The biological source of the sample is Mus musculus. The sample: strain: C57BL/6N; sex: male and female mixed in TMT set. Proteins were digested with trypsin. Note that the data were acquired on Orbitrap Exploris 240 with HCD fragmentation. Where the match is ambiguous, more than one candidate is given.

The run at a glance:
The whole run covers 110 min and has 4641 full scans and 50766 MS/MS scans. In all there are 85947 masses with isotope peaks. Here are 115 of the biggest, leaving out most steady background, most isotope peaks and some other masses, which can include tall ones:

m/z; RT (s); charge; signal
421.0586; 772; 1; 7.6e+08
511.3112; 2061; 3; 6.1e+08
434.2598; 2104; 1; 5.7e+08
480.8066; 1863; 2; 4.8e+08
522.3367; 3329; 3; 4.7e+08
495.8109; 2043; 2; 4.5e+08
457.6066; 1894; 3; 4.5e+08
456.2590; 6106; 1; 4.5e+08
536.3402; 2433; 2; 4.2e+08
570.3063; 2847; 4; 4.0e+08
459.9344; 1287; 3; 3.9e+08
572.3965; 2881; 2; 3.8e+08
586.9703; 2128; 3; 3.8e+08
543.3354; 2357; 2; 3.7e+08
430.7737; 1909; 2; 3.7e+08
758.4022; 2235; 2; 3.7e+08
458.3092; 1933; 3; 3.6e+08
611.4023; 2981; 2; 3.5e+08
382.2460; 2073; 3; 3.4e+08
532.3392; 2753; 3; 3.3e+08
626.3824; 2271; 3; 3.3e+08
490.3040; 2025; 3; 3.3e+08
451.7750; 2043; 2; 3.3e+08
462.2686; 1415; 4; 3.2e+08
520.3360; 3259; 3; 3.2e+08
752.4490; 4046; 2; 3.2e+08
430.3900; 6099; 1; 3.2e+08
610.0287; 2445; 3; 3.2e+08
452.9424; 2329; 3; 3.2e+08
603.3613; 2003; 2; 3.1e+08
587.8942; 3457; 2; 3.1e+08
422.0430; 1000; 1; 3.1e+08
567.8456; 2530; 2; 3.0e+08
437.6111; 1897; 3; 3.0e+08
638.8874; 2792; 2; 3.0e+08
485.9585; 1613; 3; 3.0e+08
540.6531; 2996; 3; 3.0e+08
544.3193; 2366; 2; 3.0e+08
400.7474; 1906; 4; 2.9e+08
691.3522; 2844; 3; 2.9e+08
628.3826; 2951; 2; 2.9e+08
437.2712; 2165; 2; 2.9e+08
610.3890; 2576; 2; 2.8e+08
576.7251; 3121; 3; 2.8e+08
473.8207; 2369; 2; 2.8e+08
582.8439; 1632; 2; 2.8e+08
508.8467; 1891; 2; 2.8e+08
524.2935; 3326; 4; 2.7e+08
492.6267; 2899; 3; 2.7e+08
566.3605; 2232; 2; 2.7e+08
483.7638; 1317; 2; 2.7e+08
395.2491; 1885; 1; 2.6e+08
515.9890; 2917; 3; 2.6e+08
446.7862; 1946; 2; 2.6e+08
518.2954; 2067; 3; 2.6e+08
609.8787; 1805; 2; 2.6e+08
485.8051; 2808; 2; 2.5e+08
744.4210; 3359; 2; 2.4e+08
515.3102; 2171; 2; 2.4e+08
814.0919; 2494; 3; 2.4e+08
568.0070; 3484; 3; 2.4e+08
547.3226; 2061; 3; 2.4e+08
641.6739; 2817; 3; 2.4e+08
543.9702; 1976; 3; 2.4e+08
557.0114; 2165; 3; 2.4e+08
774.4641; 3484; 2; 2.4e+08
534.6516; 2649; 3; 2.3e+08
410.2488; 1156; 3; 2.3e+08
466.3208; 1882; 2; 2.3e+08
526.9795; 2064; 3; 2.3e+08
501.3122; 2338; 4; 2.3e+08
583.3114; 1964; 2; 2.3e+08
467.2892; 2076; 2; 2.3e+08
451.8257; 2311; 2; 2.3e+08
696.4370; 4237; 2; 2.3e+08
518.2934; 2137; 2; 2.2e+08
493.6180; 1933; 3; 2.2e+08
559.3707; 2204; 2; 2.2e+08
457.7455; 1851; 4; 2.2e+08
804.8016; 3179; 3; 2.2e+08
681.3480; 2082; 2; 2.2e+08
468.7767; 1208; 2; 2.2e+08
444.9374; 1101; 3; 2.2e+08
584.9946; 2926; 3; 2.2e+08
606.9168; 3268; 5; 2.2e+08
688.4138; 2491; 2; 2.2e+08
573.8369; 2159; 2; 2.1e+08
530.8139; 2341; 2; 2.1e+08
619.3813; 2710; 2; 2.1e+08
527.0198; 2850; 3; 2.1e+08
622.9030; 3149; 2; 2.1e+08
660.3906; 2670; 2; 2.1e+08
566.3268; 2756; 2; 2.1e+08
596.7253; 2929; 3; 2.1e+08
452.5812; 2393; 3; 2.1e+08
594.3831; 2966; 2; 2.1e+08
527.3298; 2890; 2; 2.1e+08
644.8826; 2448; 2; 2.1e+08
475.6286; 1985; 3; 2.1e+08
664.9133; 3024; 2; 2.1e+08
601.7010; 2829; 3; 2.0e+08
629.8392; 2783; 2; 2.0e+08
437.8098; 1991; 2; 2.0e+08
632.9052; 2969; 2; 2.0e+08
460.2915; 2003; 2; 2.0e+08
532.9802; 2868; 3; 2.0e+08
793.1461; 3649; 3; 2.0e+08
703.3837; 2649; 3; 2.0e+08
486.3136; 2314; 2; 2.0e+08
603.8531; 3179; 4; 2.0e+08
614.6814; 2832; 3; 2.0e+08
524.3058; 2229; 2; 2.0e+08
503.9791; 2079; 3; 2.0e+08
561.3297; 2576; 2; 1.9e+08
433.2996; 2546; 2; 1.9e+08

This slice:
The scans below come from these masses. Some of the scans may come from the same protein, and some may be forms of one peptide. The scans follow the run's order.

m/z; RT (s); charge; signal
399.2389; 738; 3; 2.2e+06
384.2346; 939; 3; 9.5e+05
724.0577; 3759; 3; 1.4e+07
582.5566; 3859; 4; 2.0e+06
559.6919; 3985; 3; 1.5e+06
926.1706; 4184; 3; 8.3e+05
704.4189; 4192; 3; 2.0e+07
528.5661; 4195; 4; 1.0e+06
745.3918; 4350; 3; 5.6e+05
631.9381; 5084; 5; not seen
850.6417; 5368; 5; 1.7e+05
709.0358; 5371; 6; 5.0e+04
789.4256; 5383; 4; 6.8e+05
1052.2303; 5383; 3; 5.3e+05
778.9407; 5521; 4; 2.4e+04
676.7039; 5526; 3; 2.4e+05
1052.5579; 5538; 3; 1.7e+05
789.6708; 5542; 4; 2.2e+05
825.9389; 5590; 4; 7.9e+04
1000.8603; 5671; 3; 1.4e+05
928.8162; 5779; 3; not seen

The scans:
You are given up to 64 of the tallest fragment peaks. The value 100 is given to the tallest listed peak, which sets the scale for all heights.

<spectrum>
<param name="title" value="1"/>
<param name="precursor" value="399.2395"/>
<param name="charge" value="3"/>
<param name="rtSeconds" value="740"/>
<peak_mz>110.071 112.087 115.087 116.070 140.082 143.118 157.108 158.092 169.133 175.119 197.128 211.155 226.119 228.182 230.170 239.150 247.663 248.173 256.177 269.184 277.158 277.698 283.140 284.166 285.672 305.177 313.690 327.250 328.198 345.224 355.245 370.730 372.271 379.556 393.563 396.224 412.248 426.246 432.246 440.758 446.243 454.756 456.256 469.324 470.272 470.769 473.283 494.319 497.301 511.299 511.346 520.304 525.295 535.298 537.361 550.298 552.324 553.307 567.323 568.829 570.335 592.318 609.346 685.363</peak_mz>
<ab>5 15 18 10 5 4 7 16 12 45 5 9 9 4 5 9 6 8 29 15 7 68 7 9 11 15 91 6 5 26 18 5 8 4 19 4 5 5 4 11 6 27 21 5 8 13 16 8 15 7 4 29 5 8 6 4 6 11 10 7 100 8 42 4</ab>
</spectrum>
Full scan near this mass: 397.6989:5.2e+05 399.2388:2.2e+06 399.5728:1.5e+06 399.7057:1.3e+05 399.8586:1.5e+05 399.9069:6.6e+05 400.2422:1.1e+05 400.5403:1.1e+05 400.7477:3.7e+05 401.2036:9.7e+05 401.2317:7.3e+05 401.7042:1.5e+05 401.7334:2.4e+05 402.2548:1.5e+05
Explained peaks: nothing assigned
Plausible peptides: not identified

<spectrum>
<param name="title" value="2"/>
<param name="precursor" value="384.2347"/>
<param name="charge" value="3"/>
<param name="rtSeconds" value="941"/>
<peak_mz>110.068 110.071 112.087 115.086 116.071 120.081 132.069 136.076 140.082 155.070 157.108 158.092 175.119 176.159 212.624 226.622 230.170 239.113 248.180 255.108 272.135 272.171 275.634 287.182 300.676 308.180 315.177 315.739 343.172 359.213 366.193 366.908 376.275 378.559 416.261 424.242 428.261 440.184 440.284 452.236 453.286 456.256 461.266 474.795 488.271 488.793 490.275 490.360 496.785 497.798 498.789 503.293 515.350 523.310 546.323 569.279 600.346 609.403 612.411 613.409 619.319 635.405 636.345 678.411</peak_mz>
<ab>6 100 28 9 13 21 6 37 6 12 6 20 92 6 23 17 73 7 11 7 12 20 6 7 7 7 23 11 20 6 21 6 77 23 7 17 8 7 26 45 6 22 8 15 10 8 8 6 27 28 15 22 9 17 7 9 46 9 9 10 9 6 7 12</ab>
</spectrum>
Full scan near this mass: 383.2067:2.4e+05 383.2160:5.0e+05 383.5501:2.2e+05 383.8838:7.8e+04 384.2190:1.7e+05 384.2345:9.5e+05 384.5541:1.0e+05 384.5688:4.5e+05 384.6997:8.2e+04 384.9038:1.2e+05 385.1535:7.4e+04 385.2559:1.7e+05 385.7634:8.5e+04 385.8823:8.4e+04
Explained peaks: 175.119 y1 +R; 440.284 y5^2; 497.798 y6^2 +D; 272.135 b2 +RD; 343.172 b3 +A; 456.256 b4 +I; 619.319 b5 +Y; 488.793 b6^2 +K[+229.1629]; 157.108 y1-18; 158.092 y1-17; 515.350 y2-17; 678.411 y3-17; 255.108 b2-17; 315.177 a3; 428.261 a4; 378.559 p-17^3; 112.087 imm(R-17); 136.076 imm(Y); 230.170 cleaved tag
Plausible peptides: {"RDAIYK[+229.1629]R": "firm, 99%"}

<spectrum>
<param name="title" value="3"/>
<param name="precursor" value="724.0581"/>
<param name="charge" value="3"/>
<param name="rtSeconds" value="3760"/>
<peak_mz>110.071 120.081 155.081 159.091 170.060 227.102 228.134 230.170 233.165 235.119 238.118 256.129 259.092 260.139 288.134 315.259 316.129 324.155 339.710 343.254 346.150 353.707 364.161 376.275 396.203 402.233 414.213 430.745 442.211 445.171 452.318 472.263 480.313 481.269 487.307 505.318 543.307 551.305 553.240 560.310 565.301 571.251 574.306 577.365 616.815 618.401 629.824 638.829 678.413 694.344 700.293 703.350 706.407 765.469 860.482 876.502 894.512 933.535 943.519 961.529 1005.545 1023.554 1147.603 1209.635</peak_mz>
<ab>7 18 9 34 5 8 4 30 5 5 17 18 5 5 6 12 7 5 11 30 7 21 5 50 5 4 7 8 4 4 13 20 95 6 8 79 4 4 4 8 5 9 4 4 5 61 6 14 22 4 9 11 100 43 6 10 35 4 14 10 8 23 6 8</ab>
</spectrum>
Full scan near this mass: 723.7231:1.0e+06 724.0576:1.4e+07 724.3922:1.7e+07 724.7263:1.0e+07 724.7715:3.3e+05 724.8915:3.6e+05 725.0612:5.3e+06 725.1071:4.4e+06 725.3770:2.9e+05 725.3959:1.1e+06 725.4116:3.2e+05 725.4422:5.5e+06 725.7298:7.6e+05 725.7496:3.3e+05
Explained peaks: 376.275 y1 +K[+229.1629]; 505.318 y2 +E; 618.401 y3 +L; 765.469 y4 +F; 894.512 y5 +E; 1023.554 y6 +E; 1209.635 y7 +W; 343.254 b1 +[+229.1629]-I; 480.313 b2 +H; 577.365 b3 +P; 706.407 b4 +E; 353.707 b4^2; 402.233 b5^2 +P; 860.482 b6 +G; 430.745 b6^2; 961.529 b7 +T; 481.269 b7^2; 1147.603 b8 +W; 574.306 b8^2; 638.829 b9^2 +E; 703.350 b10^2 +E; 487.307 y2-18; 876.502 y5-18; 1005.545 y6-18; 943.519 b7-18; 472.263 b7-18^2; 565.301 b8-18^2; 629.824 b9-18^2; 694.344 b10-18^2; 315.259 a1; 452.318 a2; 678.413 a4; 933.535 a7; 155.081 int. PG; 227.102 int. PE; 235.119 int. HP; 238.118 int. PGT-18; 256.129 int. PGT; 259.092 int. EE; 260.139 int. TW-28; 288.134 int. TW; 316.129 int. WE; 324.155 int. PEP; 346.150 int. HPE-18; 364.161 int. HPE; 442.211 int. PGTW; 445.171 int. WEE; 571.251 int. PGTWE; 700.293 int. PGTWEE; 110.071 imm(H); 120.081 imm(F); 159.091 imm(W); 230.170 cleaved tag
Plausible peptides: {"[+229.1629]-IHPEPGTWEEFLEK[+229.1629]": "firm, 99%"}

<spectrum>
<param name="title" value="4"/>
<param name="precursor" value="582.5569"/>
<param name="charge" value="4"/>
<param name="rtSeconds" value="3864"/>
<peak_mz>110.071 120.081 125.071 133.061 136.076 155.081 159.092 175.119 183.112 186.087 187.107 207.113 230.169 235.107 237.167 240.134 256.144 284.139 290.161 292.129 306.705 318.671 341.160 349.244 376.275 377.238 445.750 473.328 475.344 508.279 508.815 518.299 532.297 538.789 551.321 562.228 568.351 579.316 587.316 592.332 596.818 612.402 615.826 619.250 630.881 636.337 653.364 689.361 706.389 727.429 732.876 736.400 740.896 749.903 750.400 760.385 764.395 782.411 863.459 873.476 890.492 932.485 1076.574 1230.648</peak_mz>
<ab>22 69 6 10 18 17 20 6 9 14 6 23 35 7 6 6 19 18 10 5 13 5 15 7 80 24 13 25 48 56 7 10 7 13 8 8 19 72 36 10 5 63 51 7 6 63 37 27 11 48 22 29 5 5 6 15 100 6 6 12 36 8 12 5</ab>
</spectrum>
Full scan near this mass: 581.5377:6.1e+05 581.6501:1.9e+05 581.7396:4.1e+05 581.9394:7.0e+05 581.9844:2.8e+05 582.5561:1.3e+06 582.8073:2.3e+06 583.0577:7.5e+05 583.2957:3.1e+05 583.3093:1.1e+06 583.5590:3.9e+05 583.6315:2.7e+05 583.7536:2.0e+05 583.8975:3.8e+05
Explained peaks: 376.275 y1 +K[+229.1629]; 475.344 y2 +V; 612.402 y3 +H; 306.705 y3^2; 727.429 y4 +D; 890.492 y5 +Y; 445.750 y5^2; 1076.574 y6 +W; 538.789 y6^2; 587.316 y7^2 +P; 1230.648 y8 +G; 615.826 y8^2; 689.361 y9^2 +F; 732.876 y10^2 +S; 782.411 y11^2 +V; 377.238 b1 +[+229.1629]-F; 508.279 b2 +M; 579.316 b3 +A; 636.337 b4 +G; 764.395 b5 +Q; 863.459 b6 +V; 932.485 b7-18; 349.244 a1; 551.321 a3; 736.400 a5; 155.081 int. GP; 186.087 int. GQ; 187.107 int. VS; 207.113 int. SF-28; 235.107 int. SF; 256.144 int. PW-28; 284.139 int. PW; 292.129 int. SFG; 341.160 int. GPW; 562.228 int. PWYD; 110.071 imm(H); 120.081 imm(F); 136.076 imm(Y); 159.092 imm(W); 230.169 cleaved tag
Plausible peptides: {"[+229.1629]-FMAGQVSFGPWYDHVK[+229.1629]": "firm, 99%"}

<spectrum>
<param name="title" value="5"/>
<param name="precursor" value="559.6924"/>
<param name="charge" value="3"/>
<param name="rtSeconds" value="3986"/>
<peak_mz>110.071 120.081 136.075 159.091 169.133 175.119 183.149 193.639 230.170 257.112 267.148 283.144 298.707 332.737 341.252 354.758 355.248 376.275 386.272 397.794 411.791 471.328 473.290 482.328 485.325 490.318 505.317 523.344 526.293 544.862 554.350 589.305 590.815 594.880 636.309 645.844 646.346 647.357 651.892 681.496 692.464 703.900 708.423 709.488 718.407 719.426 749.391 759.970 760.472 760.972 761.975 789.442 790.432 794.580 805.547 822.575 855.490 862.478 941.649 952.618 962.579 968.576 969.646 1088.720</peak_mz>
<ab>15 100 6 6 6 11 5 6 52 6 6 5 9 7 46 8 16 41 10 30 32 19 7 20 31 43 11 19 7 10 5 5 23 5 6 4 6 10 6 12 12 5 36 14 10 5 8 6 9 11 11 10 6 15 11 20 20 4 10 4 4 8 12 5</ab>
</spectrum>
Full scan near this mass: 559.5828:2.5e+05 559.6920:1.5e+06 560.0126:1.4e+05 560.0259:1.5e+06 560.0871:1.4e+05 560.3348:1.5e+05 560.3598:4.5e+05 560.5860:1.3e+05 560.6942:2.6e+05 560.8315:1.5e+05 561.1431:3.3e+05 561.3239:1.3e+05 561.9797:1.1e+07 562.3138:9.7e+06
Explained peaks: 376.275 y1 +K[+229.1629]; 490.318 y2 +N; 708.423 y4 +FA; 855.490 y5 +F; 968.576 y6 +L; 386.272 b1 +[+229.1629]-R; 193.639 b1^2; 298.707 b3^2 +IP; 709.488 b4 +I; 355.248 b4^2; 822.575 b5 +L; 411.791 b5^2; 969.646 b6 +F; 485.325 b6^2; 473.290 y2-17; 482.328 b2-17; 692.464 b4-17; 805.547 b5-17; 952.618 b6-17; 681.496 a4; 794.580 a5; 941.649 a6; 120.081 imm(F); 230.170 cleaved tag
Plausible peptides: {"[+229.1629]-RIPILFFANK[+229.1629]": "firm, 99%"}

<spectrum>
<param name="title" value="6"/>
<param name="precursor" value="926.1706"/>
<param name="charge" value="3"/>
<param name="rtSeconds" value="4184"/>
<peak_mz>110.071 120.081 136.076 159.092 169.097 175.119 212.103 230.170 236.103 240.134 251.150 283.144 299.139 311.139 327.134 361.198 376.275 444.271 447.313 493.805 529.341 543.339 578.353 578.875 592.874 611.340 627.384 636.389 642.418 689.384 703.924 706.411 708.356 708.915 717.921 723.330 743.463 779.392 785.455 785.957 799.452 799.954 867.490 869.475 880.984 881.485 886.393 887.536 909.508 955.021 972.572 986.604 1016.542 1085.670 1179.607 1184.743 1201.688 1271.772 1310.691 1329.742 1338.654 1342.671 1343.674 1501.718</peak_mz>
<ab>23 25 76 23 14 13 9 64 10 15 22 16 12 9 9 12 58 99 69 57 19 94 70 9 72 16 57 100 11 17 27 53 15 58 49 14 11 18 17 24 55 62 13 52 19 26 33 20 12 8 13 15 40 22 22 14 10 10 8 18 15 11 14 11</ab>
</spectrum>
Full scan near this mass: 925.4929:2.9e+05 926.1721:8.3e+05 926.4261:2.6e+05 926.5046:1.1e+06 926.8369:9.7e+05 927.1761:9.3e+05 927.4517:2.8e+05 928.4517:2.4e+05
Explained peaks: 376.275 y1 +K[+229.1629]; 447.313 y2 +A; 578.353 y3 +M; 706.411 y4 +Q; 869.475 y5 +Y; 1016.542 y6 +F; 1179.607 y7 +Y; 1342.671 y8 +Y; 887.536 b4; 444.271 b4^2; 986.604 b5 +V; 493.805 b5^2; 1085.670 b6 +V; 543.339 b6^2; 1184.743 b7 +V; 592.874 b7^2; 1271.772 b8 +S; 636.389 b8^2; 717.921 b9^2 +Y; 799.452 b10^2 +Y; 880.984 b11^2 +Y; 689.384 y4-17; 627.384 b8-18^2; 708.915 b9-18^2; 283.144 int. YF-28; 299.139 int. YY-28; 311.139 int. YF; 327.134 int. YY; 120.081 imm(F); 136.076 imm(Y); 230.170 cleaved tag; 799.954 b10^2 iso1; 881.485 b11^2 iso1; 1343.674 y8 iso1
Plausible peptides: {"[+229.1629]-NAK[+229.1629]DVVVSYYYFYQMAK[+229.1629]": "firm, 99%"}

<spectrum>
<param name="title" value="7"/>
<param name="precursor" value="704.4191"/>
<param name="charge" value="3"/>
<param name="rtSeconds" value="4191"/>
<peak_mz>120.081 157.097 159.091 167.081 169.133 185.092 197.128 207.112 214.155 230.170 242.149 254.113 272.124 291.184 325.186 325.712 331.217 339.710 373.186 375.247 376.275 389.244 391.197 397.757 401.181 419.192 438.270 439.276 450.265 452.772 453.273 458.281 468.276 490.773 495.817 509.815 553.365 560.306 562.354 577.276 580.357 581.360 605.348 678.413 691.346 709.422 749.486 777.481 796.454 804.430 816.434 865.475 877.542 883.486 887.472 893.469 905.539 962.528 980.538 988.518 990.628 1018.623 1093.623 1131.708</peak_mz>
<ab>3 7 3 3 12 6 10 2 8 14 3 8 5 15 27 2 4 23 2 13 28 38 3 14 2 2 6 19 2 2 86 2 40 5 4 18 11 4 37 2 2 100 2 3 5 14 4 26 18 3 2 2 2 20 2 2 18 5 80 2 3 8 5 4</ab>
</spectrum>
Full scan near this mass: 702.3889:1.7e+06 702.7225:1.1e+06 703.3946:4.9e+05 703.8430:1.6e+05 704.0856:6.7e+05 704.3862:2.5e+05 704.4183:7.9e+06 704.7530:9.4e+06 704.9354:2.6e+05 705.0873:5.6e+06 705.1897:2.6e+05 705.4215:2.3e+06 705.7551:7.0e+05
Explained peaks: 376.275 y1 +K[+229.1629]; 562.354 y2 +W; 709.422 y3 +F; 796.454 y4 +S; 883.486 y5 +S; 980.538 y6 +P; 490.773 y6^2; 1093.623 y7 +L; 331.217 b1 +[+229.1629]-T; 468.276 b2 +H; 581.360 b3 +L; 291.184 b3^2; 678.413 b4 +P; 339.710 b4^2; 777.481 b5 +V; 389.244 b5^2; 905.539 b6 +Q; 453.273 b6^2; 1018.623 b7 +L; 509.815 b7^2; 1131.708 b8 +L; 865.475 y5-18; 962.528 y6-18; 450.265 b2-18; 553.365 a3; 749.486 a5; 877.542 a6; 990.628 a7; 157.097 int. PS-28; 167.081 int. PS-18; 169.133 int. PV-28; 185.092 int. PS; 197.128 int. PV; 214.155 int. QL-28; 242.149 int. QL; 254.113 int. PSS-18; 272.124 int. PSS; 325.186 int. PVQ; 419.192 int. PSSF; 438.270 int. LPVQ; 120.081 imm(F); 159.091 imm(W); 230.170 cleaved tag
Plausible peptides: {"[+229.1629]-THLPVQLLPSSFWK[+229.1629]": "firm, 99%"}

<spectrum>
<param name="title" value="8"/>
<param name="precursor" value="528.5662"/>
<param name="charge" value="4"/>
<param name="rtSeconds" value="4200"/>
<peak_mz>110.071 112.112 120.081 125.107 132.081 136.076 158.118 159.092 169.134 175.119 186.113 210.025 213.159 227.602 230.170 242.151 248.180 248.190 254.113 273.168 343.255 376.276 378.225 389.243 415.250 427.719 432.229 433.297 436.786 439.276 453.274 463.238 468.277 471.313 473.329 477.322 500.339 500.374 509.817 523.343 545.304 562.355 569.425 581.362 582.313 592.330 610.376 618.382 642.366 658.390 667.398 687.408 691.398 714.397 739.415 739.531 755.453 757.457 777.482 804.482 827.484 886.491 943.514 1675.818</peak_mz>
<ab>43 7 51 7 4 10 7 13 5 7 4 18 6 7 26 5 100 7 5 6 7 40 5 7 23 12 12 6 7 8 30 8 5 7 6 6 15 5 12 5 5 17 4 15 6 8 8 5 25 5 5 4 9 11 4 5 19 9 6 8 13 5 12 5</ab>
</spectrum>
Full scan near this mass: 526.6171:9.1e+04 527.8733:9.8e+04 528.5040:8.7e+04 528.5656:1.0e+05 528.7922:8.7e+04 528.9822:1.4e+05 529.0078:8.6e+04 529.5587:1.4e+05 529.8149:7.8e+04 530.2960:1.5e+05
Same neutral mass as scan 7, in a different charge state and at about the same time. Shared peaks include that scan's b2, b3, b5, b5^2, b6^2, b7^2, y1 and y2.
Explained peaks: 376.276 y1 +K[+229.1629]; 562.355 y2 +W; 468.277 b2 +[+229.1629]-TH; 581.362 b3 +L; 777.482 b5 +PV; 389.243 b5^2; 453.274 b6^2 +Q; 509.817 b7^2 +L; 273.168 y2-17^2; 110.071 imm(H); 120.081 imm(F); 159.092 imm(W); 230.170 cleaved tag
Plausible peptides: {"[+229.1629]-THLPVQLLPSSFWK[+229.1629]": "firm, 99%"}

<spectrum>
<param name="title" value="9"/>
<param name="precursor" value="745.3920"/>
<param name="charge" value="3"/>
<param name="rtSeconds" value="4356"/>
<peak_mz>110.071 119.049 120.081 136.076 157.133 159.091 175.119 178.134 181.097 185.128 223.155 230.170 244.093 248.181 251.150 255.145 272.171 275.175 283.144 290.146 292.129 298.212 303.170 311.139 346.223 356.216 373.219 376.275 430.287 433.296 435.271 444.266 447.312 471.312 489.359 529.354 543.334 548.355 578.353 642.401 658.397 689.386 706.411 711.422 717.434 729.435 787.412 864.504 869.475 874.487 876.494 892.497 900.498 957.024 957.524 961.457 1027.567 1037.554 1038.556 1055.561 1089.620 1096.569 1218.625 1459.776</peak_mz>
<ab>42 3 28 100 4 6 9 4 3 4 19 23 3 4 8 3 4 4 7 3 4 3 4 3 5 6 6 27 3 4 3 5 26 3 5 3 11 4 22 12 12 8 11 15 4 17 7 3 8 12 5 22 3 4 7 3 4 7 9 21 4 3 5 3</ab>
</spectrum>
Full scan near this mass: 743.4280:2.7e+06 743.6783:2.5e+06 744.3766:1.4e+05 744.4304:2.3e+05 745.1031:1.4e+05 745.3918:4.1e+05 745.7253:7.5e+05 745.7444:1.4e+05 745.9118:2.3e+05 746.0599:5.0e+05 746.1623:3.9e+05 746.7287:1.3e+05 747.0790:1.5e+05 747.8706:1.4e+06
Relative to scan 6, this peptide measures about 542.34 Da lighter. Recurring here: scan 6's y1, y2, y3, y4 and y5. Moved by the same mass: scan 6's b5 to 444.266 (b2 here), b6 to 543.334 (b3 here), b7 to 642.401 (b4 here), b8 to 729.435 (b5 here).
Explained peaks: 376.275 y1 +K[+229.1629]; 447.312 y2 +A; 578.353 y3 +M; 706.411 y4 +Q; 869.475 y5 +Y; 444.266 b2 +[+229.1629]-DV; 543.334 b3 +V; 642.401 b4 +V; 729.435 b5 +S; 892.497 b6 +Y; 1055.561 b7 +Y; 1218.625 b8 +Y; 430.287 y2-17; 689.386 y4-17; 711.422 b5-18; 874.487 b6-18; 1037.554 b7-18; 864.504 a6; 1027.567 a7; 283.144 int. YF-28; 292.129 int. YQ; 298.212 int. VVV; 311.139 int. YF; 120.081 imm(F); 136.076 imm(Y); 230.170 cleaved tag; 1038.556 b7-18 iso1
Plausible peptides: {"[+229.1629]-DVVVSYYYFYQMAK[+229.1629]": "firm, 99%"}

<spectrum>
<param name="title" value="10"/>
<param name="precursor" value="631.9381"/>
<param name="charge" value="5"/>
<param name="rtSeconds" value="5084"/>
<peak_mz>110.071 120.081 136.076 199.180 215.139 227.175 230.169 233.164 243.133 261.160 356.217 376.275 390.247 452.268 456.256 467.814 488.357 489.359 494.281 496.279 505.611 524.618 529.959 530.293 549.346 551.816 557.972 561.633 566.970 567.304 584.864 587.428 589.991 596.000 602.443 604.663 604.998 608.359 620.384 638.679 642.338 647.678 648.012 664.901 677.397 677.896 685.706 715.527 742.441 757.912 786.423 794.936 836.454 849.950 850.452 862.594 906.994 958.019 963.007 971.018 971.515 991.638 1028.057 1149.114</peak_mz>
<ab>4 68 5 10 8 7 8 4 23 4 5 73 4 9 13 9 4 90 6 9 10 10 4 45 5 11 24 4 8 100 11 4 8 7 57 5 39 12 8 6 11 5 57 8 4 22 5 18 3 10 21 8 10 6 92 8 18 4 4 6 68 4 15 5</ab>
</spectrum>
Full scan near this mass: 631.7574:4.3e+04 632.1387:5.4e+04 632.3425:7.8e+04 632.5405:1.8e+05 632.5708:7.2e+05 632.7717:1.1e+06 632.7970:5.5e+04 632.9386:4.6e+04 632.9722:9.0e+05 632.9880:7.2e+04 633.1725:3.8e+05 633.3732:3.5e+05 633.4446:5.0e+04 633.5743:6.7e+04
Explained peaks: nothing assigned
Plausible peptides: unidentified

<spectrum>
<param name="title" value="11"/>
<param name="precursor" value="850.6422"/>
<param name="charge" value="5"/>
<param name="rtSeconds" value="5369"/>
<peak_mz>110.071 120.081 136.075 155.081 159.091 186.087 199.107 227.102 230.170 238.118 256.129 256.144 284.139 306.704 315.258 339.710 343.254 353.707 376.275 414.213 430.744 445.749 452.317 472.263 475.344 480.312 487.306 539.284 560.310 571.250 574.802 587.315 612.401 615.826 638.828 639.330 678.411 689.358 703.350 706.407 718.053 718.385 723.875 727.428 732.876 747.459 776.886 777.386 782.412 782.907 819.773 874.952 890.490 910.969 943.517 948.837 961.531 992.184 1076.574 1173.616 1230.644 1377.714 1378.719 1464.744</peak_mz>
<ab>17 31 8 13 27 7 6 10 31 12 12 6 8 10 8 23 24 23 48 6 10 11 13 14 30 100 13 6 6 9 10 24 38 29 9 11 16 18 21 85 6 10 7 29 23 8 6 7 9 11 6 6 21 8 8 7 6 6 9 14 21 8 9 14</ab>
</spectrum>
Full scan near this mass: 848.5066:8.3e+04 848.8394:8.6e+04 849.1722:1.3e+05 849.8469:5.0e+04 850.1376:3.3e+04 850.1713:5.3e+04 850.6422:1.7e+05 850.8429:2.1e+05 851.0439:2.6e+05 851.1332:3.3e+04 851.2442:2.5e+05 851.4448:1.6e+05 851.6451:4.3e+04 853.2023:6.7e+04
Compared with scan 4, this peptide measures about 1921.98 Da heavier. Shared peaks include that scan's y5^2, y6, y7^2, y8, y8^2, y9^2, y10^2 and y11^2.
Explained peaks: 376.275 y1 +K[+229.1629]; 475.344 y2 +V; 612.401 y3 +H; 306.704 y3^2; 727.428 y4 +D; 890.490 y5 +Y; 445.749 y5^2; 1076.574 y6 +W; 1173.616 y7 +P; 587.315 y7^2; 1230.644 y8 +G; 615.826 y8^2; 1377.714 y9 +F; 689.358 y9^2; 1464.744 y10 +S; 732.876 y10^2; 782.412 y11^2 +V; 874.952 y13^2 +GQ; 948.837 y20^3; 343.254 b1 +[+229.1629]-I; 480.312 b2 +H; 706.407 b4 +PE; 353.707 b4^2; 430.744 b6^2 +PG; 961.531 b7 +T; 638.828 b9^2 +WE; 703.350 b10^2 +E; 776.886 b11^2 +F; 718.053 b14^3 +LEK[+229.1629]; 723.875 y10-18^2; 943.517 b7-18; 472.263 b7-18^2; 315.258 a1; 452.317 a2; 678.411 a4; 155.081 int. PG; 186.087 int. GQ; 199.107 int. PE-28; 227.102 int. PE; 238.118 int. PGT-18; 256.129 int. PGT; 256.144 int. PW-28; 284.139 int. PW; 487.306 int. EK[+229.1629]; 571.250 int. PGTWE; 747.459 int. FLEK[+229.1629]; 110.071 imm(H); 120.081 imm(F); 136.075 imm(Y); 159.091 imm(W); 230.170 cleaved tag; 639.330 b9^2 iso1; 718.385 b14^3 iso1; 777.386 b11^2 iso1; 782.907 y11^2 iso1; 1378.719 y9 iso1
Plausible peptides: {"[+229.1629]-IHPEPGTWEEFLEK[+229.1629]FMAGQVSFGPWYDHVK[+229.1629]": "firm, 99%"}

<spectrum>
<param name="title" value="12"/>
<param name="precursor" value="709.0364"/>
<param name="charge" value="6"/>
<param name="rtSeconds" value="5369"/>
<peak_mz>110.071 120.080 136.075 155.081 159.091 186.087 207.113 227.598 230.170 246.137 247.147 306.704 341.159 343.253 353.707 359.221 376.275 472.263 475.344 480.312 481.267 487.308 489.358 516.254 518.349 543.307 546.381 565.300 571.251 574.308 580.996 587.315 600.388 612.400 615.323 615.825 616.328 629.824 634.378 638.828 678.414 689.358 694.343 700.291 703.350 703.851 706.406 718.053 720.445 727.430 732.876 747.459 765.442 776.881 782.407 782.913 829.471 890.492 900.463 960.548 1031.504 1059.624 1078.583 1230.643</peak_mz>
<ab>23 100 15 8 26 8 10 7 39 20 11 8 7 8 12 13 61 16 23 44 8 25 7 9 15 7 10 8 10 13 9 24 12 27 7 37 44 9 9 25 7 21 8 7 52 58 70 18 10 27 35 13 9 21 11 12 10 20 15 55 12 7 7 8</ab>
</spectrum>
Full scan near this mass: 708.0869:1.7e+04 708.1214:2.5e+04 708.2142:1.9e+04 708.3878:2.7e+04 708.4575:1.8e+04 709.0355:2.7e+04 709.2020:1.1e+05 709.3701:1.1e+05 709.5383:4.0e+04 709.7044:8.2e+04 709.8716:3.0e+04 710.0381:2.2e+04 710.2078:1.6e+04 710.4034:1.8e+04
Same neutral mass as scan 11, in a different charge state and at about the same time. Recurring here: scan 11's y4, y5, y7^2, y8, y8^2, y9^2, y10^2 and y11^2.
Explained peaks: 376.275 y1 +K[+229.1629]; 475.344 y2 +V; 612.400 y3 +H; 306.704 y3^2; 727.430 y4 +D; 890.492 y5 +Y; 587.315 y7^2 +PW; 1230.643 y8 +G; 615.825 y8^2; 689.358 y9^2 +F; 732.876 y10^2 +S; 782.407 y11^2 +V; 343.253 b1 +[+229.1629]-I; 480.312 b2 +H; 706.406 b4 +PE; 353.707 b4^2; 481.267 b7^2 +PGT; 574.308 b8^2 +W; 638.828 b9^2 +E; 703.350 b10^2 +E; 776.881 b11^2 +F; 718.053 b14^3 +LEK[+229.1629]; 472.263 b7-18^2; 565.300 b8-18^2; 629.824 b9-18^2; 694.343 b10-18^2; 678.414 a4; 155.081 int. PG; 186.087 int. GQ; 341.159 int. GPW; 487.308 int. EK[+229.1629]; 571.251 int. PGTWE; 600.388 int. LEK[+229.1629]; 634.378 int. EK[+229.1629]F; 700.291 int. PGTWEE; 747.459 int. FLEK[+229.1629]; 110.071 imm(H); 120.080 imm(F); 136.075 imm(Y); 159.091 imm(W); 230.170 cleaved tag; 616.328 y8^2 iso1; 703.851 b10^2 iso1; 782.913 y11^2 iso1
Plausible peptides: {"[+229.1629]-IHPEPGTWEEFLEK[+229.1629]FMAGQVSFGPWYDHVK[+229.1629]": "firm, 99%"}

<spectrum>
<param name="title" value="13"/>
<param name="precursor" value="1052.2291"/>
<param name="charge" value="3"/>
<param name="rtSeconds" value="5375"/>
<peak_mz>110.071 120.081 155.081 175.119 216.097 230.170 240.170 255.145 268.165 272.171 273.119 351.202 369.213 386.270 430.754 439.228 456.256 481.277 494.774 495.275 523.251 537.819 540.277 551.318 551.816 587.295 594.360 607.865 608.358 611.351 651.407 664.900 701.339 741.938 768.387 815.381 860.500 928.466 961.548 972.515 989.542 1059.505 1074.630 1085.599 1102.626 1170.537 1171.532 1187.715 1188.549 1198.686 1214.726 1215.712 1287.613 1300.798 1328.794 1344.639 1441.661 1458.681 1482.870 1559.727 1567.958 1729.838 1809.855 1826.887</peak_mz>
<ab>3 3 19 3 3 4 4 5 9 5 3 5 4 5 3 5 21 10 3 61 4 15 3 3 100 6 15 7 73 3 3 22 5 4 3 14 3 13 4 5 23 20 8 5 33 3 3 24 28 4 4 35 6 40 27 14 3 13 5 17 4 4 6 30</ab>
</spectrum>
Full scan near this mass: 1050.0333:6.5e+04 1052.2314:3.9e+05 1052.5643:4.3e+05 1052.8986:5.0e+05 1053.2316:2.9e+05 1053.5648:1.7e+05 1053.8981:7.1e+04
Explained peaks: 175.119 y1 +R; 272.171 y2 +P; 456.256 y4 +PS; 587.295 y5 +M; 701.339 y6 +N; 815.381 y7 +N; 928.466 y8 +L; 1059.505 y9 +M; 1188.549 y10 +E; 1287.613 y11 +V; 1344.639 y12 +G; 1458.681 y13 +N; 1559.727 y14 +T; 1729.838 y16 +GI; 1826.887 y17 +P; 386.270 b1 +[+229.1629]-R; 860.500 b5; 430.754 b5^2; 989.542 b6 +E; 495.275 b6^2; 1102.626 b7 +L; 551.816 b7^2; 1215.712 b8 +I; 608.358 b8^2; 1328.794 b9 +I; 664.900 b9^2; 1482.870 b11 +PG; 741.938 b11^2; 255.145 y2-17; 439.228 y4-17; 1170.537 y10-18; 1171.532 y10-17; 1441.661 y13-17; 1809.855 y17-17; 972.515 b6-17; 1085.599 b7-17; 1198.686 b8-17; 961.548 a6; 1074.630 a7; 1187.715 a8; 1300.798 a9; 155.081 int. PG; 216.097 int. TN; 268.165 int. IPG; 273.119 int. TNG; 369.213 int. PGIT; 540.277 int. PGITNG; 120.081 imm(F); 230.170 cleaved tag
Plausible peptides: {"[+229.1629]-RVPFMELIIPGITNGVEMLNNMPSPR": "firm, 99%"}

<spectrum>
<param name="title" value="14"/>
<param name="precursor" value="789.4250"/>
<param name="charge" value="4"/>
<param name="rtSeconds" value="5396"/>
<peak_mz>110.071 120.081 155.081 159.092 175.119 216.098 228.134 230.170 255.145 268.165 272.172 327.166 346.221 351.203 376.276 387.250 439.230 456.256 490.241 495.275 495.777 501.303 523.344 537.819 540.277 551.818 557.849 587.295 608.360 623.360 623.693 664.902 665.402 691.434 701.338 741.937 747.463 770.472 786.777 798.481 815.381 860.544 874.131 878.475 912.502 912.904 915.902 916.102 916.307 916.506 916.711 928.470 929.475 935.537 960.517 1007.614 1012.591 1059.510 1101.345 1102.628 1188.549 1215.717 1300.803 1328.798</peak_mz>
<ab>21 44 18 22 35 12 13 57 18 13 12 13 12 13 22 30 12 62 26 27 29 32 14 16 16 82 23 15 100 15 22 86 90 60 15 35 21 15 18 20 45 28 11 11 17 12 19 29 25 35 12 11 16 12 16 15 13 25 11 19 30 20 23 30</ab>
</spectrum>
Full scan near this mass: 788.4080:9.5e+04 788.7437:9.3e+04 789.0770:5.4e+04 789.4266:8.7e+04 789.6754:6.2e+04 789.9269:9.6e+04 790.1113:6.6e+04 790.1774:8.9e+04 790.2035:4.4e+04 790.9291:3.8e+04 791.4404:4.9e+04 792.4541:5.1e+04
The same neutral mass as scan 13, at another charge and at about the same time. Recurring here: that scan's y2, y4, y5, y6, y7, y8, y9 and y10.
Explained peaks: 175.119 y1 +R; 272.172 y2 +P; 456.256 y4 +PS; 587.295 y5 +M; 701.338 y6 +N; 815.381 y7 +N; 928.470 y8 +L; 1059.510 y9 +M; 1188.549 y10 +E; 495.275 b6^2; 1102.628 b7 +L; 551.818 b7^2; 1215.717 b8 +I; 608.360 b8^2; 1328.798 b9 +I; 664.902 b9^2; 741.937 b11^2 +PG; 798.481 b12^2 +I; 255.145 y2-17; 439.230 y4-17; 1300.803 a9; 155.081 int. PG; 216.098 int. TN; 228.134 int. LN; 268.165 int. IPG; 540.277 int. PGITNG; 120.081 imm(F); 230.170 cleaved tag; 495.777 b6^2 iso1; 665.402 b9^2 iso1
Plausible peptides: {"[+229.1629]-RVPFMELIIPGITNGVEMLNNMPSPR": "firm, 99%"}

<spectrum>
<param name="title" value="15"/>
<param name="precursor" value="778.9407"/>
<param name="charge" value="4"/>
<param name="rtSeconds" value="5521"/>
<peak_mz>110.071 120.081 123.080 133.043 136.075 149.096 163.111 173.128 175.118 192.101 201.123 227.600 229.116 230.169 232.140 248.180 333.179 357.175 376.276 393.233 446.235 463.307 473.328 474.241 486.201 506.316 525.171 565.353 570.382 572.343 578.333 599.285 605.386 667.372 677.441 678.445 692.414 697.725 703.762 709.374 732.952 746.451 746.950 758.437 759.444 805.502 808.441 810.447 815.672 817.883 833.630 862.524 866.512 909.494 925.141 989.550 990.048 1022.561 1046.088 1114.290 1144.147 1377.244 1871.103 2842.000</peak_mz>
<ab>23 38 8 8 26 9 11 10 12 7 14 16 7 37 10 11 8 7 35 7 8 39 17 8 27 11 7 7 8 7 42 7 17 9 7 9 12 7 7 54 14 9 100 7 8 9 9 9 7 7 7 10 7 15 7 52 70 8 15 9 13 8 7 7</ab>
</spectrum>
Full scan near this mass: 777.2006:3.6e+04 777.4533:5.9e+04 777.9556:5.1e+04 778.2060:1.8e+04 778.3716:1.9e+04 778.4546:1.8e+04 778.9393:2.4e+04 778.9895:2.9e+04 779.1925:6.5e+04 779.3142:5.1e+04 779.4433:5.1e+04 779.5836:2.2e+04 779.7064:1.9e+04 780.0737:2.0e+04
Explained peaks: 376.276 y1 +K[+229.1629]; 463.307 y2 +S; 578.333 y3 +D; 709.374 y4 +M; 808.441 y5 +V; 909.494 y6 +T; 697.725 y14^3; 393.233 b1 +[+229.1629]-Y; 506.316 b2 +L; 605.386 b3 +V; 692.414 b4 +S; 805.502 b5 +L; 862.524 b6 +G; 1022.561 b7 +C[+57.0215]; 746.950 b9^2 +IK[+229.1629]; 989.550 b13^2; 1046.088 b14^2 +L; 1144.147 b16-18^2; 173.128 int. SL-28; 201.123 int. SL; 229.116 int. DL; 486.201 int. PLC[+57.0215]D; 599.285 int. PLC[+57.0215]DL; 133.043 imm(C(cam)); 136.075 imm(Y); 230.169 cleaved tag; 990.048 b13^2 iso1
Plausible peptides: {"[+229.1629]-YLVSLGC[+57.0215]IK[+229.1629]PLC[+57.0215]DLLTVMDSK[+229.1629]": "firm, 99%"}

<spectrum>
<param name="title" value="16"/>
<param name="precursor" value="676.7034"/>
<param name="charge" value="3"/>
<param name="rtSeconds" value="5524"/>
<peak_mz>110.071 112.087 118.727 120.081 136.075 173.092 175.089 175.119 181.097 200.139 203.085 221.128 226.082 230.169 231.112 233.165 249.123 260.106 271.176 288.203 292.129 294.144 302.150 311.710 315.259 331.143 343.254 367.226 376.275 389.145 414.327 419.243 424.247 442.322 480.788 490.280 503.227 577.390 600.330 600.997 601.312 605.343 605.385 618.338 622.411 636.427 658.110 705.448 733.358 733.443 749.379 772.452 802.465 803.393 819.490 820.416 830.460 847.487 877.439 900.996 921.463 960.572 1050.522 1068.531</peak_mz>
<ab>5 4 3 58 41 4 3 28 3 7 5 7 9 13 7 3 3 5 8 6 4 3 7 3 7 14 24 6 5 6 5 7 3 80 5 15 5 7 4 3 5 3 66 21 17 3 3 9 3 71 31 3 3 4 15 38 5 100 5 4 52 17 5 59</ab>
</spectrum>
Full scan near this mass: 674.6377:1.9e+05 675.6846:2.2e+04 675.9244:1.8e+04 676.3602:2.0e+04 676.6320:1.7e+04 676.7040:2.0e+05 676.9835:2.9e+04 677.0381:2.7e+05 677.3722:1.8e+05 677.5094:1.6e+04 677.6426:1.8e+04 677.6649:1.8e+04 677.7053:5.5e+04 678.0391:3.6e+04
Explained peaks: 175.119 y1 +R; 288.203 y2 +I; 419.243 y3 +M; 490.280 y4 +A; 618.338 y5 +Q; 749.379 y6 +M; 820.416 y7 +A; 921.463 y8 +T; 1068.531 y9 +F; 343.254 b1 +[+229.1629]-L; 442.322 b2 +V; 605.385 b3 +Y; 733.443 b4 +Q; 847.487 b5 +N; 960.572 b6 +I; 271.176 y2-17; 601.312 y5-17; 803.393 y7-17; 1050.522 y9-18; 830.460 b5-17; 315.259 a1; 414.327 a2; 577.390 a3; 705.448 a4; 819.490 a5; 173.092 int. TA; 175.089 int. AM-28; 203.085 int. AM; 221.128 int. FT-28; 231.112 int. FT-18; 249.123 int. FT; 260.106 int. MQ; 292.129 int. YQ; 331.143 int. AMQ; 112.087 imm(R-17); 120.081 imm(F); 136.075 imm(Y); 230.169 cleaved tag
Plausible peptides: {"[+229.1629]-LVYQNIFTAMQAMIR": "firm, 99%"}

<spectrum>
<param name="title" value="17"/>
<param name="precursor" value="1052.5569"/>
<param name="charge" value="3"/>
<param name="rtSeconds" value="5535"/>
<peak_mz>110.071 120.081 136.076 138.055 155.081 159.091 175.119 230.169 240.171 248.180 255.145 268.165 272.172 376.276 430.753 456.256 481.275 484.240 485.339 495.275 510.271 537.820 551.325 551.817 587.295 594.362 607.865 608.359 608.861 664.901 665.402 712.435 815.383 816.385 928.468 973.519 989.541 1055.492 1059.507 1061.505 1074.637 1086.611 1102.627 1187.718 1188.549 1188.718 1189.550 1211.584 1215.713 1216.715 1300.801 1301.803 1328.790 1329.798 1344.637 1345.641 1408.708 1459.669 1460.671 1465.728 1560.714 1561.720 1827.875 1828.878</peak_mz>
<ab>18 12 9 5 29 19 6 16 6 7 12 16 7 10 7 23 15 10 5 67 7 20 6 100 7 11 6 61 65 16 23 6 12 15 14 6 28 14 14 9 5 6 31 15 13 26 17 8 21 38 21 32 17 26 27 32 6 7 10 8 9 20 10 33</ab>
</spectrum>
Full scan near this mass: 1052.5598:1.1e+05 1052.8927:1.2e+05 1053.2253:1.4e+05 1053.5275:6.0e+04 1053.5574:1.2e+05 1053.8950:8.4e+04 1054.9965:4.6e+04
Against scan 14, this peptide measures about 0.98 Da heavier. The peaks in common include scan 14's y1, y2, y4, y5, y7, y8, y9 and y10.
Explained peaks: 175.119 y1 +R; 272.172 y2 +P; 456.256 y4 +PS; 587.295 y5 +M; 815.383 y7 +NN; 928.468 y8 +L; 1059.507 y9 +M; 1188.549 y10 +E; 1344.637 y12 +GV; 1459.669 y13 +N[+0.9840]; 1560.714 y14 +T; 1827.875 y17 +PGI; 485.339 b2 +[+229.1629]-RV; 430.753 b5^2 +PFM; 989.541 b6 +E; 495.275 b6^2; 1102.627 b7 +L; 551.817 b7^2; 1215.713 b8 +I; 608.359 b8^2; 1328.790 b9 +I; 664.901 b9^2; 255.145 y2-17; 712.435 b4-17; 1074.637 a7; 1187.718 a8; 1300.801 a9; 155.081 int. PG; 268.165 int. IPG; 484.240 int. PGITN[+0.9840]; 120.081 imm(F); 230.169 cleaved tag; 608.861 b8^2 iso1; 665.402 b9^2 iso1; 1189.550 y10 iso1; 1301.803 a9 iso1; 1329.798 b9 iso1; 1345.641 y12 iso1; 1460.671 y13 iso1
Plausible peptides: {"[+229.1629]-RVPFMELIIPGITN[+0.9840]GVEMLNNMPSPR": "firm, 98%"}

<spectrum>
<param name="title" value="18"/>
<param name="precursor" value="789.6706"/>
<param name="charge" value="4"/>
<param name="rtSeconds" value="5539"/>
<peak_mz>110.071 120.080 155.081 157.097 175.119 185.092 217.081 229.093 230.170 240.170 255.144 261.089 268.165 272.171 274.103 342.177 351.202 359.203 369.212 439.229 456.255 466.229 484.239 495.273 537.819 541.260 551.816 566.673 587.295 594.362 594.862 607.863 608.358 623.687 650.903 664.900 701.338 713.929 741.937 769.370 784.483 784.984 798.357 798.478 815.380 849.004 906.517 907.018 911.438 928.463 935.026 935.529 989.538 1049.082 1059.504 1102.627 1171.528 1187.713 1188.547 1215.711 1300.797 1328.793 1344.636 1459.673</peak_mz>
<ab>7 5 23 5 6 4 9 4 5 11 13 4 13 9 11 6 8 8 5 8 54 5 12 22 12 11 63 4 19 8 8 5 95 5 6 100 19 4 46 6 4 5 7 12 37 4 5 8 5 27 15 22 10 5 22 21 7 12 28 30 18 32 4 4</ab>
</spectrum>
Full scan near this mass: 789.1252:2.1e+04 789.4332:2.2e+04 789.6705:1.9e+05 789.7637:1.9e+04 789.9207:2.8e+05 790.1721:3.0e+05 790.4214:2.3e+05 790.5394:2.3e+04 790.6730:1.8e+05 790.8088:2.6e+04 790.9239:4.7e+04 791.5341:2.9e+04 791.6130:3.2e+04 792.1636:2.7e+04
The same neutral mass as scan 17, at another charge and at about the same time. Recurring here: scan 17's y4, y5, y7, y8, y9, y10, y12 and y13.
Explained peaks: 175.119 y1 +R; 272.171 y2 +P; 359.203 y3 +S; 456.255 y4 +P; 587.295 y5 +M; 701.338 y6 +N; 815.380 y7 +N; 928.463 y8 +L; 1059.504 y9 +M; 1188.547 y10 +E; 1344.636 y12 +GV; 1459.673 y13 +N[+0.9840]; 989.538 b6; 495.273 b6^2; 1102.627 b7 +L; 551.816 b7^2; 1215.711 b8 +I; 608.358 b8^2; 1328.793 b9 +I; 664.900 b9^2; 741.937 b11^2 +PG; 798.478 b12^2 +I; 849.004 b13^2 +T; 906.517 b14^2 +N[+0.9840]; 935.026 b15^2 +G; 1049.082 b17^2 +VE; 255.144 y2-17; 342.177 y3-17; 439.229 y4-17; 798.357 y7-17; 911.438 y8-17; 1171.528 y10-17; 1187.713 a8; 1300.797 a9; 155.081 int. PG; 157.097 int. GV; 185.092 int. PS; 217.081 int. TN[+0.9840]; 229.093 int. NN; 261.089 int. ME; 268.165 int. IPG; 274.103 int. TN[+0.9840]G; 369.212 int. PGIT; 484.239 int. PGITN[+0.9840]; 541.260 int. PGITN[+0.9840]G; 120.080 imm(F); 230.170 cleaved tag; 907.018 b14^2 iso1; 935.529 b15^2 iso1
Plausible peptides: {"[+229.1629]-RVPFMELIIPGITN[+0.9840]GVEMLNNMPSPR": "firm, 98%"}

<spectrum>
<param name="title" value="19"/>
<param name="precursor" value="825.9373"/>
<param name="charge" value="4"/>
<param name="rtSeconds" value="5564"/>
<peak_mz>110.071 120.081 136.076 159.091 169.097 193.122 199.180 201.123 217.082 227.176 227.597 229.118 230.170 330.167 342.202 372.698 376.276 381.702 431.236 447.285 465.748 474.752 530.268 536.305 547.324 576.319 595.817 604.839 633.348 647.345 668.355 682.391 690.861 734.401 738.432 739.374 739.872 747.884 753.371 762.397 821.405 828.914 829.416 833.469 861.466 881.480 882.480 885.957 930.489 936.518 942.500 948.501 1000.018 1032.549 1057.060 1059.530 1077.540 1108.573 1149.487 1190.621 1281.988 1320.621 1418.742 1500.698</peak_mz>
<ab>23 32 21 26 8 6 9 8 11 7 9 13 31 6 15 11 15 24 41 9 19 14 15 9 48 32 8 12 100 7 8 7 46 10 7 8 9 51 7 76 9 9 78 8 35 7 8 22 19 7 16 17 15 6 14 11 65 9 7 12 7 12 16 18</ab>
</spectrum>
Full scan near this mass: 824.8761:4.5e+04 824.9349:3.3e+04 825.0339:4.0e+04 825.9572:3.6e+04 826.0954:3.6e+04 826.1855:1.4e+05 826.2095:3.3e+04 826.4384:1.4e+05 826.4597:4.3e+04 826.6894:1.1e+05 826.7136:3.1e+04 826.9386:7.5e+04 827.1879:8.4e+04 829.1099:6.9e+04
Explained peaks: 376.276 y1 +K[+229.1629]; 536.305 y2 +C[+57.0215]; 447.285 y3^2 +K[+229.1629]; 547.324 y5^2 +AE; 604.839 y6^2 +D; 633.348 y7^2 +G; 576.319 b4; 762.397 b5 +W; 861.466 b6 +V; 948.501 b7 +S; 1077.540 b8 +E; 1190.621 b9 +I; 1418.742 b11 +LD; 930.489 b7-18; 1059.530 b8-18; 734.401 a5; 833.469 a6; 199.180 int. IL-28; 201.123 int. LD-28; 217.082 int. SE; 227.176 int. IL; 229.118 int. LD; 330.167 int. SEI; 342.202 int. ILD; 136.076 imm(Y); 159.091 imm(W); 230.170 cleaved tag
Plausible peptides: {"[+229.1629]-SGTTWVSEILDLIYNNGDAEK[+229.1629]C[+57.0215]K[+229.1629]": "firm, 99%"}

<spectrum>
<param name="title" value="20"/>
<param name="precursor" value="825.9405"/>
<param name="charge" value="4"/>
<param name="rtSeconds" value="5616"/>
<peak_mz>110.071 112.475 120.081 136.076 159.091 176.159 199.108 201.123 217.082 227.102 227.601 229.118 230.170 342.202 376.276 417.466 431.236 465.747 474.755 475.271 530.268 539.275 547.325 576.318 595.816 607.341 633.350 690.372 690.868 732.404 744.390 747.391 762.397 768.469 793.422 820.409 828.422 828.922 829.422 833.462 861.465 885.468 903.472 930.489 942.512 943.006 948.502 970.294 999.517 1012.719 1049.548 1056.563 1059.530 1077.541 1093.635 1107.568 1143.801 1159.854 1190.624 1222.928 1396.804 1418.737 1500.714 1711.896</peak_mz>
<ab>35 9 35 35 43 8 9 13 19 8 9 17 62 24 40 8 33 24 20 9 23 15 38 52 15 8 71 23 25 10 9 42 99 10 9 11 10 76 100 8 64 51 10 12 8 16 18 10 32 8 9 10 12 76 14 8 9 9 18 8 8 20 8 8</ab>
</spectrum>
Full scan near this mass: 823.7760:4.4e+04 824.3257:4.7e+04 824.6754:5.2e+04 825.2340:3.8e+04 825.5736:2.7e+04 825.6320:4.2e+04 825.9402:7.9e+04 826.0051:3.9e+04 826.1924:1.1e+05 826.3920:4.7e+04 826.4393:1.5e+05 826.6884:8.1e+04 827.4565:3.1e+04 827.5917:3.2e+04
Same precursor as scan 19. The peaks in common include scan 19's b6, b7, b8, b9, b11, y1, y5^2 and y7^2.
Explained peaks: 376.276 y1 +K[+229.1629]; 1093.635 y5; 547.325 y5^2; 633.350 y7^2 +GD; 690.372 y8^2 +N; 747.391 y9^2 +N; 828.922 y10^2 +Y; 885.468 y11^2 +I; 999.517 y13^2 +DL; 475.271 b3 +[+229.1629]-SGT; 576.318 b4 +T; 762.397 b5 +W; 861.465 b6 +V; 948.502 b7 +S; 1077.541 b8 +E; 1190.624 b9 +I; 1418.737 b11 +LD; 820.409 y10-17^2; 744.390 b5-18; 930.489 b7-18; 1059.530 b8-18; 1049.548 a8; 201.123 int. LD-28; 217.082 int. SE; 229.118 int. LD; 342.202 int. ILD; 136.076 imm(Y); 159.091 imm(W); 230.170 cleaved tag; 690.868 y8^2 iso1; 829.422 y10^2 iso1
Plausible peptides: {"[+229.1629]-SGTTWVSEILDLIYNNGDAEK[+229.1629]C[+57.0215]K[+229.1629]": "firm, 99%"}

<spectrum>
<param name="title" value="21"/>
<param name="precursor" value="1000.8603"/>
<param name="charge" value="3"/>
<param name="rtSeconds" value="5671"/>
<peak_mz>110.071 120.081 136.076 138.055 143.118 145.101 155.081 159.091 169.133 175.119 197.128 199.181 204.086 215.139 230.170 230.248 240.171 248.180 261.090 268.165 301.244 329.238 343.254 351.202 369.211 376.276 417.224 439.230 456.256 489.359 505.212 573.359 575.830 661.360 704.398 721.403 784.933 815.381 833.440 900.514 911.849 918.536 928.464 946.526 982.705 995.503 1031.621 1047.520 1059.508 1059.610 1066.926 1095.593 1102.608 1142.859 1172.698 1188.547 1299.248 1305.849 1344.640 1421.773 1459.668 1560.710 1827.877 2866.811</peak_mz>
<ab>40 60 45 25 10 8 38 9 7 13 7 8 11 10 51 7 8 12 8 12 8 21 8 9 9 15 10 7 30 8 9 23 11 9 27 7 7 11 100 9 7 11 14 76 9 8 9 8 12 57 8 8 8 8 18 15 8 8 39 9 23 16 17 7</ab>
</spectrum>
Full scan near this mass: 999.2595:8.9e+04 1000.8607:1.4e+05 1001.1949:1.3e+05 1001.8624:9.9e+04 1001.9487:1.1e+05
Explained peaks: 175.119 y1 +R; 456.256 y4 +PSP; 815.381 y7 +NNM; 928.464 y8 +L; 1059.508 y9 +M; 1188.547 y10 +E; 1344.640 y12 +GV; 1459.668 y13 +N[+0.9840]; 1560.710 y14 +T; 1827.877 y17 +PGI; 329.238 b1 +[+229.1629]-V; 573.359 b3 +PF; 704.398 b4 +M; 833.440 b5 +E; 946.526 b6 +L; 1059.610 b7 +I; 1172.698 b8 +I; 439.230 y4-17; 301.244 a1; 918.536 a6; 1031.621 a7; 155.081 int. PG; 197.128 int. IT-18; 215.139 int. IT; 261.090 int. ME; 268.165 int. IPG; 369.211 int. PGIT; 505.212 int. PFME; 120.081 imm(F); 230.170 cleaved tag
Plausible peptides: {"[+229.1629]-VPFMELIIPGITN[+0.9840]GVEMLNNMPSPR as its M+1 isotope": "good, 90%"}

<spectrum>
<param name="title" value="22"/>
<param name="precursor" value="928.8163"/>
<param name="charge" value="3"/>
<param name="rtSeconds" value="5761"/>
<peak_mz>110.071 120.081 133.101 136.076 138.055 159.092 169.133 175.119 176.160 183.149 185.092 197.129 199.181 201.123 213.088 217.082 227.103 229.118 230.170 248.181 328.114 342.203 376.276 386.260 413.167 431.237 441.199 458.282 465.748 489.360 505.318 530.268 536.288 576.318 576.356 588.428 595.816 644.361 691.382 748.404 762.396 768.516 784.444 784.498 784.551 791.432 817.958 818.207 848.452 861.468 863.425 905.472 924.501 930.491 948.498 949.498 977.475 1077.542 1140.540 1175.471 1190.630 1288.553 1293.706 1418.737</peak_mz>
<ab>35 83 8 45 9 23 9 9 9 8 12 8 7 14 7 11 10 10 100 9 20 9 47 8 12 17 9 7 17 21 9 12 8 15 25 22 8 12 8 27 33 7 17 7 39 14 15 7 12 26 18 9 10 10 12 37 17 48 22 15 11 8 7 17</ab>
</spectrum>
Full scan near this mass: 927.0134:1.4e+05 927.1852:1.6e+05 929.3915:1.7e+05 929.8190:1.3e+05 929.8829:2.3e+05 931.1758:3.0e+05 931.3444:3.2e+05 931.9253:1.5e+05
Against scan 19, this peptide measures about 516.29 Da lighter. Recurring here: that scan's b4, b5, b6, b7, b8, b9, b11 and y1.
Explained peaks: 376.276 y1 +K[+229.1629]; 505.318 y2 +E; 576.356 y3 +A; 691.382 y4 +D; 748.404 y5 +G; 863.425 y6 +N[+0.9840]; 977.475 y7 +N; 1140.540 y8 +Y; 576.318 b4; 762.396 b5 +W; 861.468 b6 +V; 948.498 b7 +S; 1077.542 b8 +E; 1190.630 b9 +I; 1418.737 b11 +LD; 930.491 b7-18; 342.203 int. ILD; 136.076 imm(Y); 159.092 imm(W); 230.170 cleaved tag
Plausible peptides: {"[+229.1629]-SGTTWVSEILDLIYNN[+0.9840]GDAEK[+229.1629]": "firm, 98%"}

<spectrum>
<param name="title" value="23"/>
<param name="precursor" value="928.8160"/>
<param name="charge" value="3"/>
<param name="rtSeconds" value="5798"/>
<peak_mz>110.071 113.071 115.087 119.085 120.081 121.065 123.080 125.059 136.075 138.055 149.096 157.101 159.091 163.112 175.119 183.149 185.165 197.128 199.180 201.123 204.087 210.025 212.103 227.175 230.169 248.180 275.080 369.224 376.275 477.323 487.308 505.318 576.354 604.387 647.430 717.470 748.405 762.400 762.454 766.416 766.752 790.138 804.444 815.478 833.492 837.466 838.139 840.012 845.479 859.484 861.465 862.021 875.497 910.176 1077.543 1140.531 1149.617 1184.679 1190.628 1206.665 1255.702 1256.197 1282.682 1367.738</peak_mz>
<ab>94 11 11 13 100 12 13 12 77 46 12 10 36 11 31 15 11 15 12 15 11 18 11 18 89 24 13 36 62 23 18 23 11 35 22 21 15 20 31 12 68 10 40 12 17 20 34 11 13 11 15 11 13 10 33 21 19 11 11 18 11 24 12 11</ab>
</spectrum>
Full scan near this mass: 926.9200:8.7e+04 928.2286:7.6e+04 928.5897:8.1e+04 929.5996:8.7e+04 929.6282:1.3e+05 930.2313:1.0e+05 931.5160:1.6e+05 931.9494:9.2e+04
The same precursor as scan 22. Shared peaks include that scan's b6, b8, b9, y1, y2, y3, y5 and y8.
Explained peaks: 376.275 y1 +K[+229.1629]; 505.318 y2 +E; 576.354 y3 +A; 748.405 y5 +GD; 1140.531 y8 +YNN[+0.9840]; 762.400 b5; 861.465 b6 +V; 1077.543 b8 +SE; 1190.628 b9 +I; 487.308 y2-18; 136.075 imm(Y); 159.091 imm(W); 230.169 cleaved tag
Plausible peptides: {"[+229.1629]-SGTTWVSEILDLIYNN[+0.9840]GDAEK[+229.1629]": "fair, 70%", "[+229.1629]-SGTTWVSEILDLIYN[+0.9840]NGDAEK[+229.1629]": "speculative, 10%"}

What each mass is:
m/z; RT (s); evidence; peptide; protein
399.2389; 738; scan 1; unlabelled; -
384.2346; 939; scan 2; RDAIYK[+229.1629]R; Sult1d1
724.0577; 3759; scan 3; [+229.1629]-IHPEPGTWEEFLEK[+229.1629]; Sult1d1
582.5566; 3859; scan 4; [+229.1629]-FMAGQVSFGPWYDHVK[+229.1629]; Sult1d1
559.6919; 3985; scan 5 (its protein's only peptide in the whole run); [+229.1629]-RIPILFFANK[+229.1629]; Arl6 (rests on one peptide)
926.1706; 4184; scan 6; [+229.1629]-NAK[+229.1629]DVVVSYYYFYQMAK[+229.1629]; Sult1d1
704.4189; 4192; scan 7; [+229.1629]-THLPVQLLPSSFWK[+229.1629]; Sult1d1
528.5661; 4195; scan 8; [+229.1629]-THLPVQLLPSSFWK[+229.1629]; Sult1d1
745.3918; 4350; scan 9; [+229.1629]-DVVVSYYYFYQMAK[+229.1629]; Sult1d1
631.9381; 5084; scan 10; unlabelled; -
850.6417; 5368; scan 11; [+229.1629]-IHPEPGTWEEFLEK[+229.1629]FMAGQVSFGPWYDHVK[+229.1629]; Sult1d1
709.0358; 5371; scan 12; [+229.1629]-IHPEPGTWEEFLEK[+229.1629]FMAGQVSFGPWYDHVK[+229.1629]; Sult1d1
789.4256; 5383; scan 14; [+229.1629]-RVPFMELIIPGITNGVEMLNNMPSPR; Sult1d1
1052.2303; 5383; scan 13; [+229.1629]-RVPFMELIIPGITNGVEMLNNMPSPR; Sult1d1
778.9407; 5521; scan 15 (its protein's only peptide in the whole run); [+229.1629]-YLVSLGC[+57.0215]IK[+229.1629]PLC[+57.0215]DLLTVMDSK[+229.1629]; Kpna6 (rests on one peptide)
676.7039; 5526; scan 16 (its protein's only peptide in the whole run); [+229.1629]-LVYQNIFTAMQAMIR; Gna14 (or a close relative) (rests on one peptide)
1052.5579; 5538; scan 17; [+229.1629]-RVPFMELIIPGITN[+0.9840]GVEMLNNMPSPR; Sult1d1
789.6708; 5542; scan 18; [+229.1629]-RVPFMELIIPGITN[+0.9840]GVEMLNNMPSPR; Sult1d1
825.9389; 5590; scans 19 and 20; [+229.1629]-SGTTWVSEILDLIYNNGDAEK[+229.1629]C[+57.0215]K[+229.1629]; Sult1d1
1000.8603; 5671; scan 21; [+229.1629]-VPFMELIIPGITN[+0.9840]GVEMLNNMPSPR as its M+1 isotope; Sult1d1
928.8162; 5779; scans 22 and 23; [+229.1629]-SGTTWVSEILDLIYNN[+0.9840]GDAEK[+229.1629]; Sult1d1

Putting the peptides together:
- Scans 2, 3, 4, 6, 7, 8, 9, 11, 12, 13, 14, 17, 18, 19, 20, 21 and 22: 11 peptides of Sulfotransferase 1 family member D1 (Sult1d1, Q3UZZ6). These scans cover residues 49-103, 107-120 and 131-177 of its 295 residues. Scan 23 may belong here too.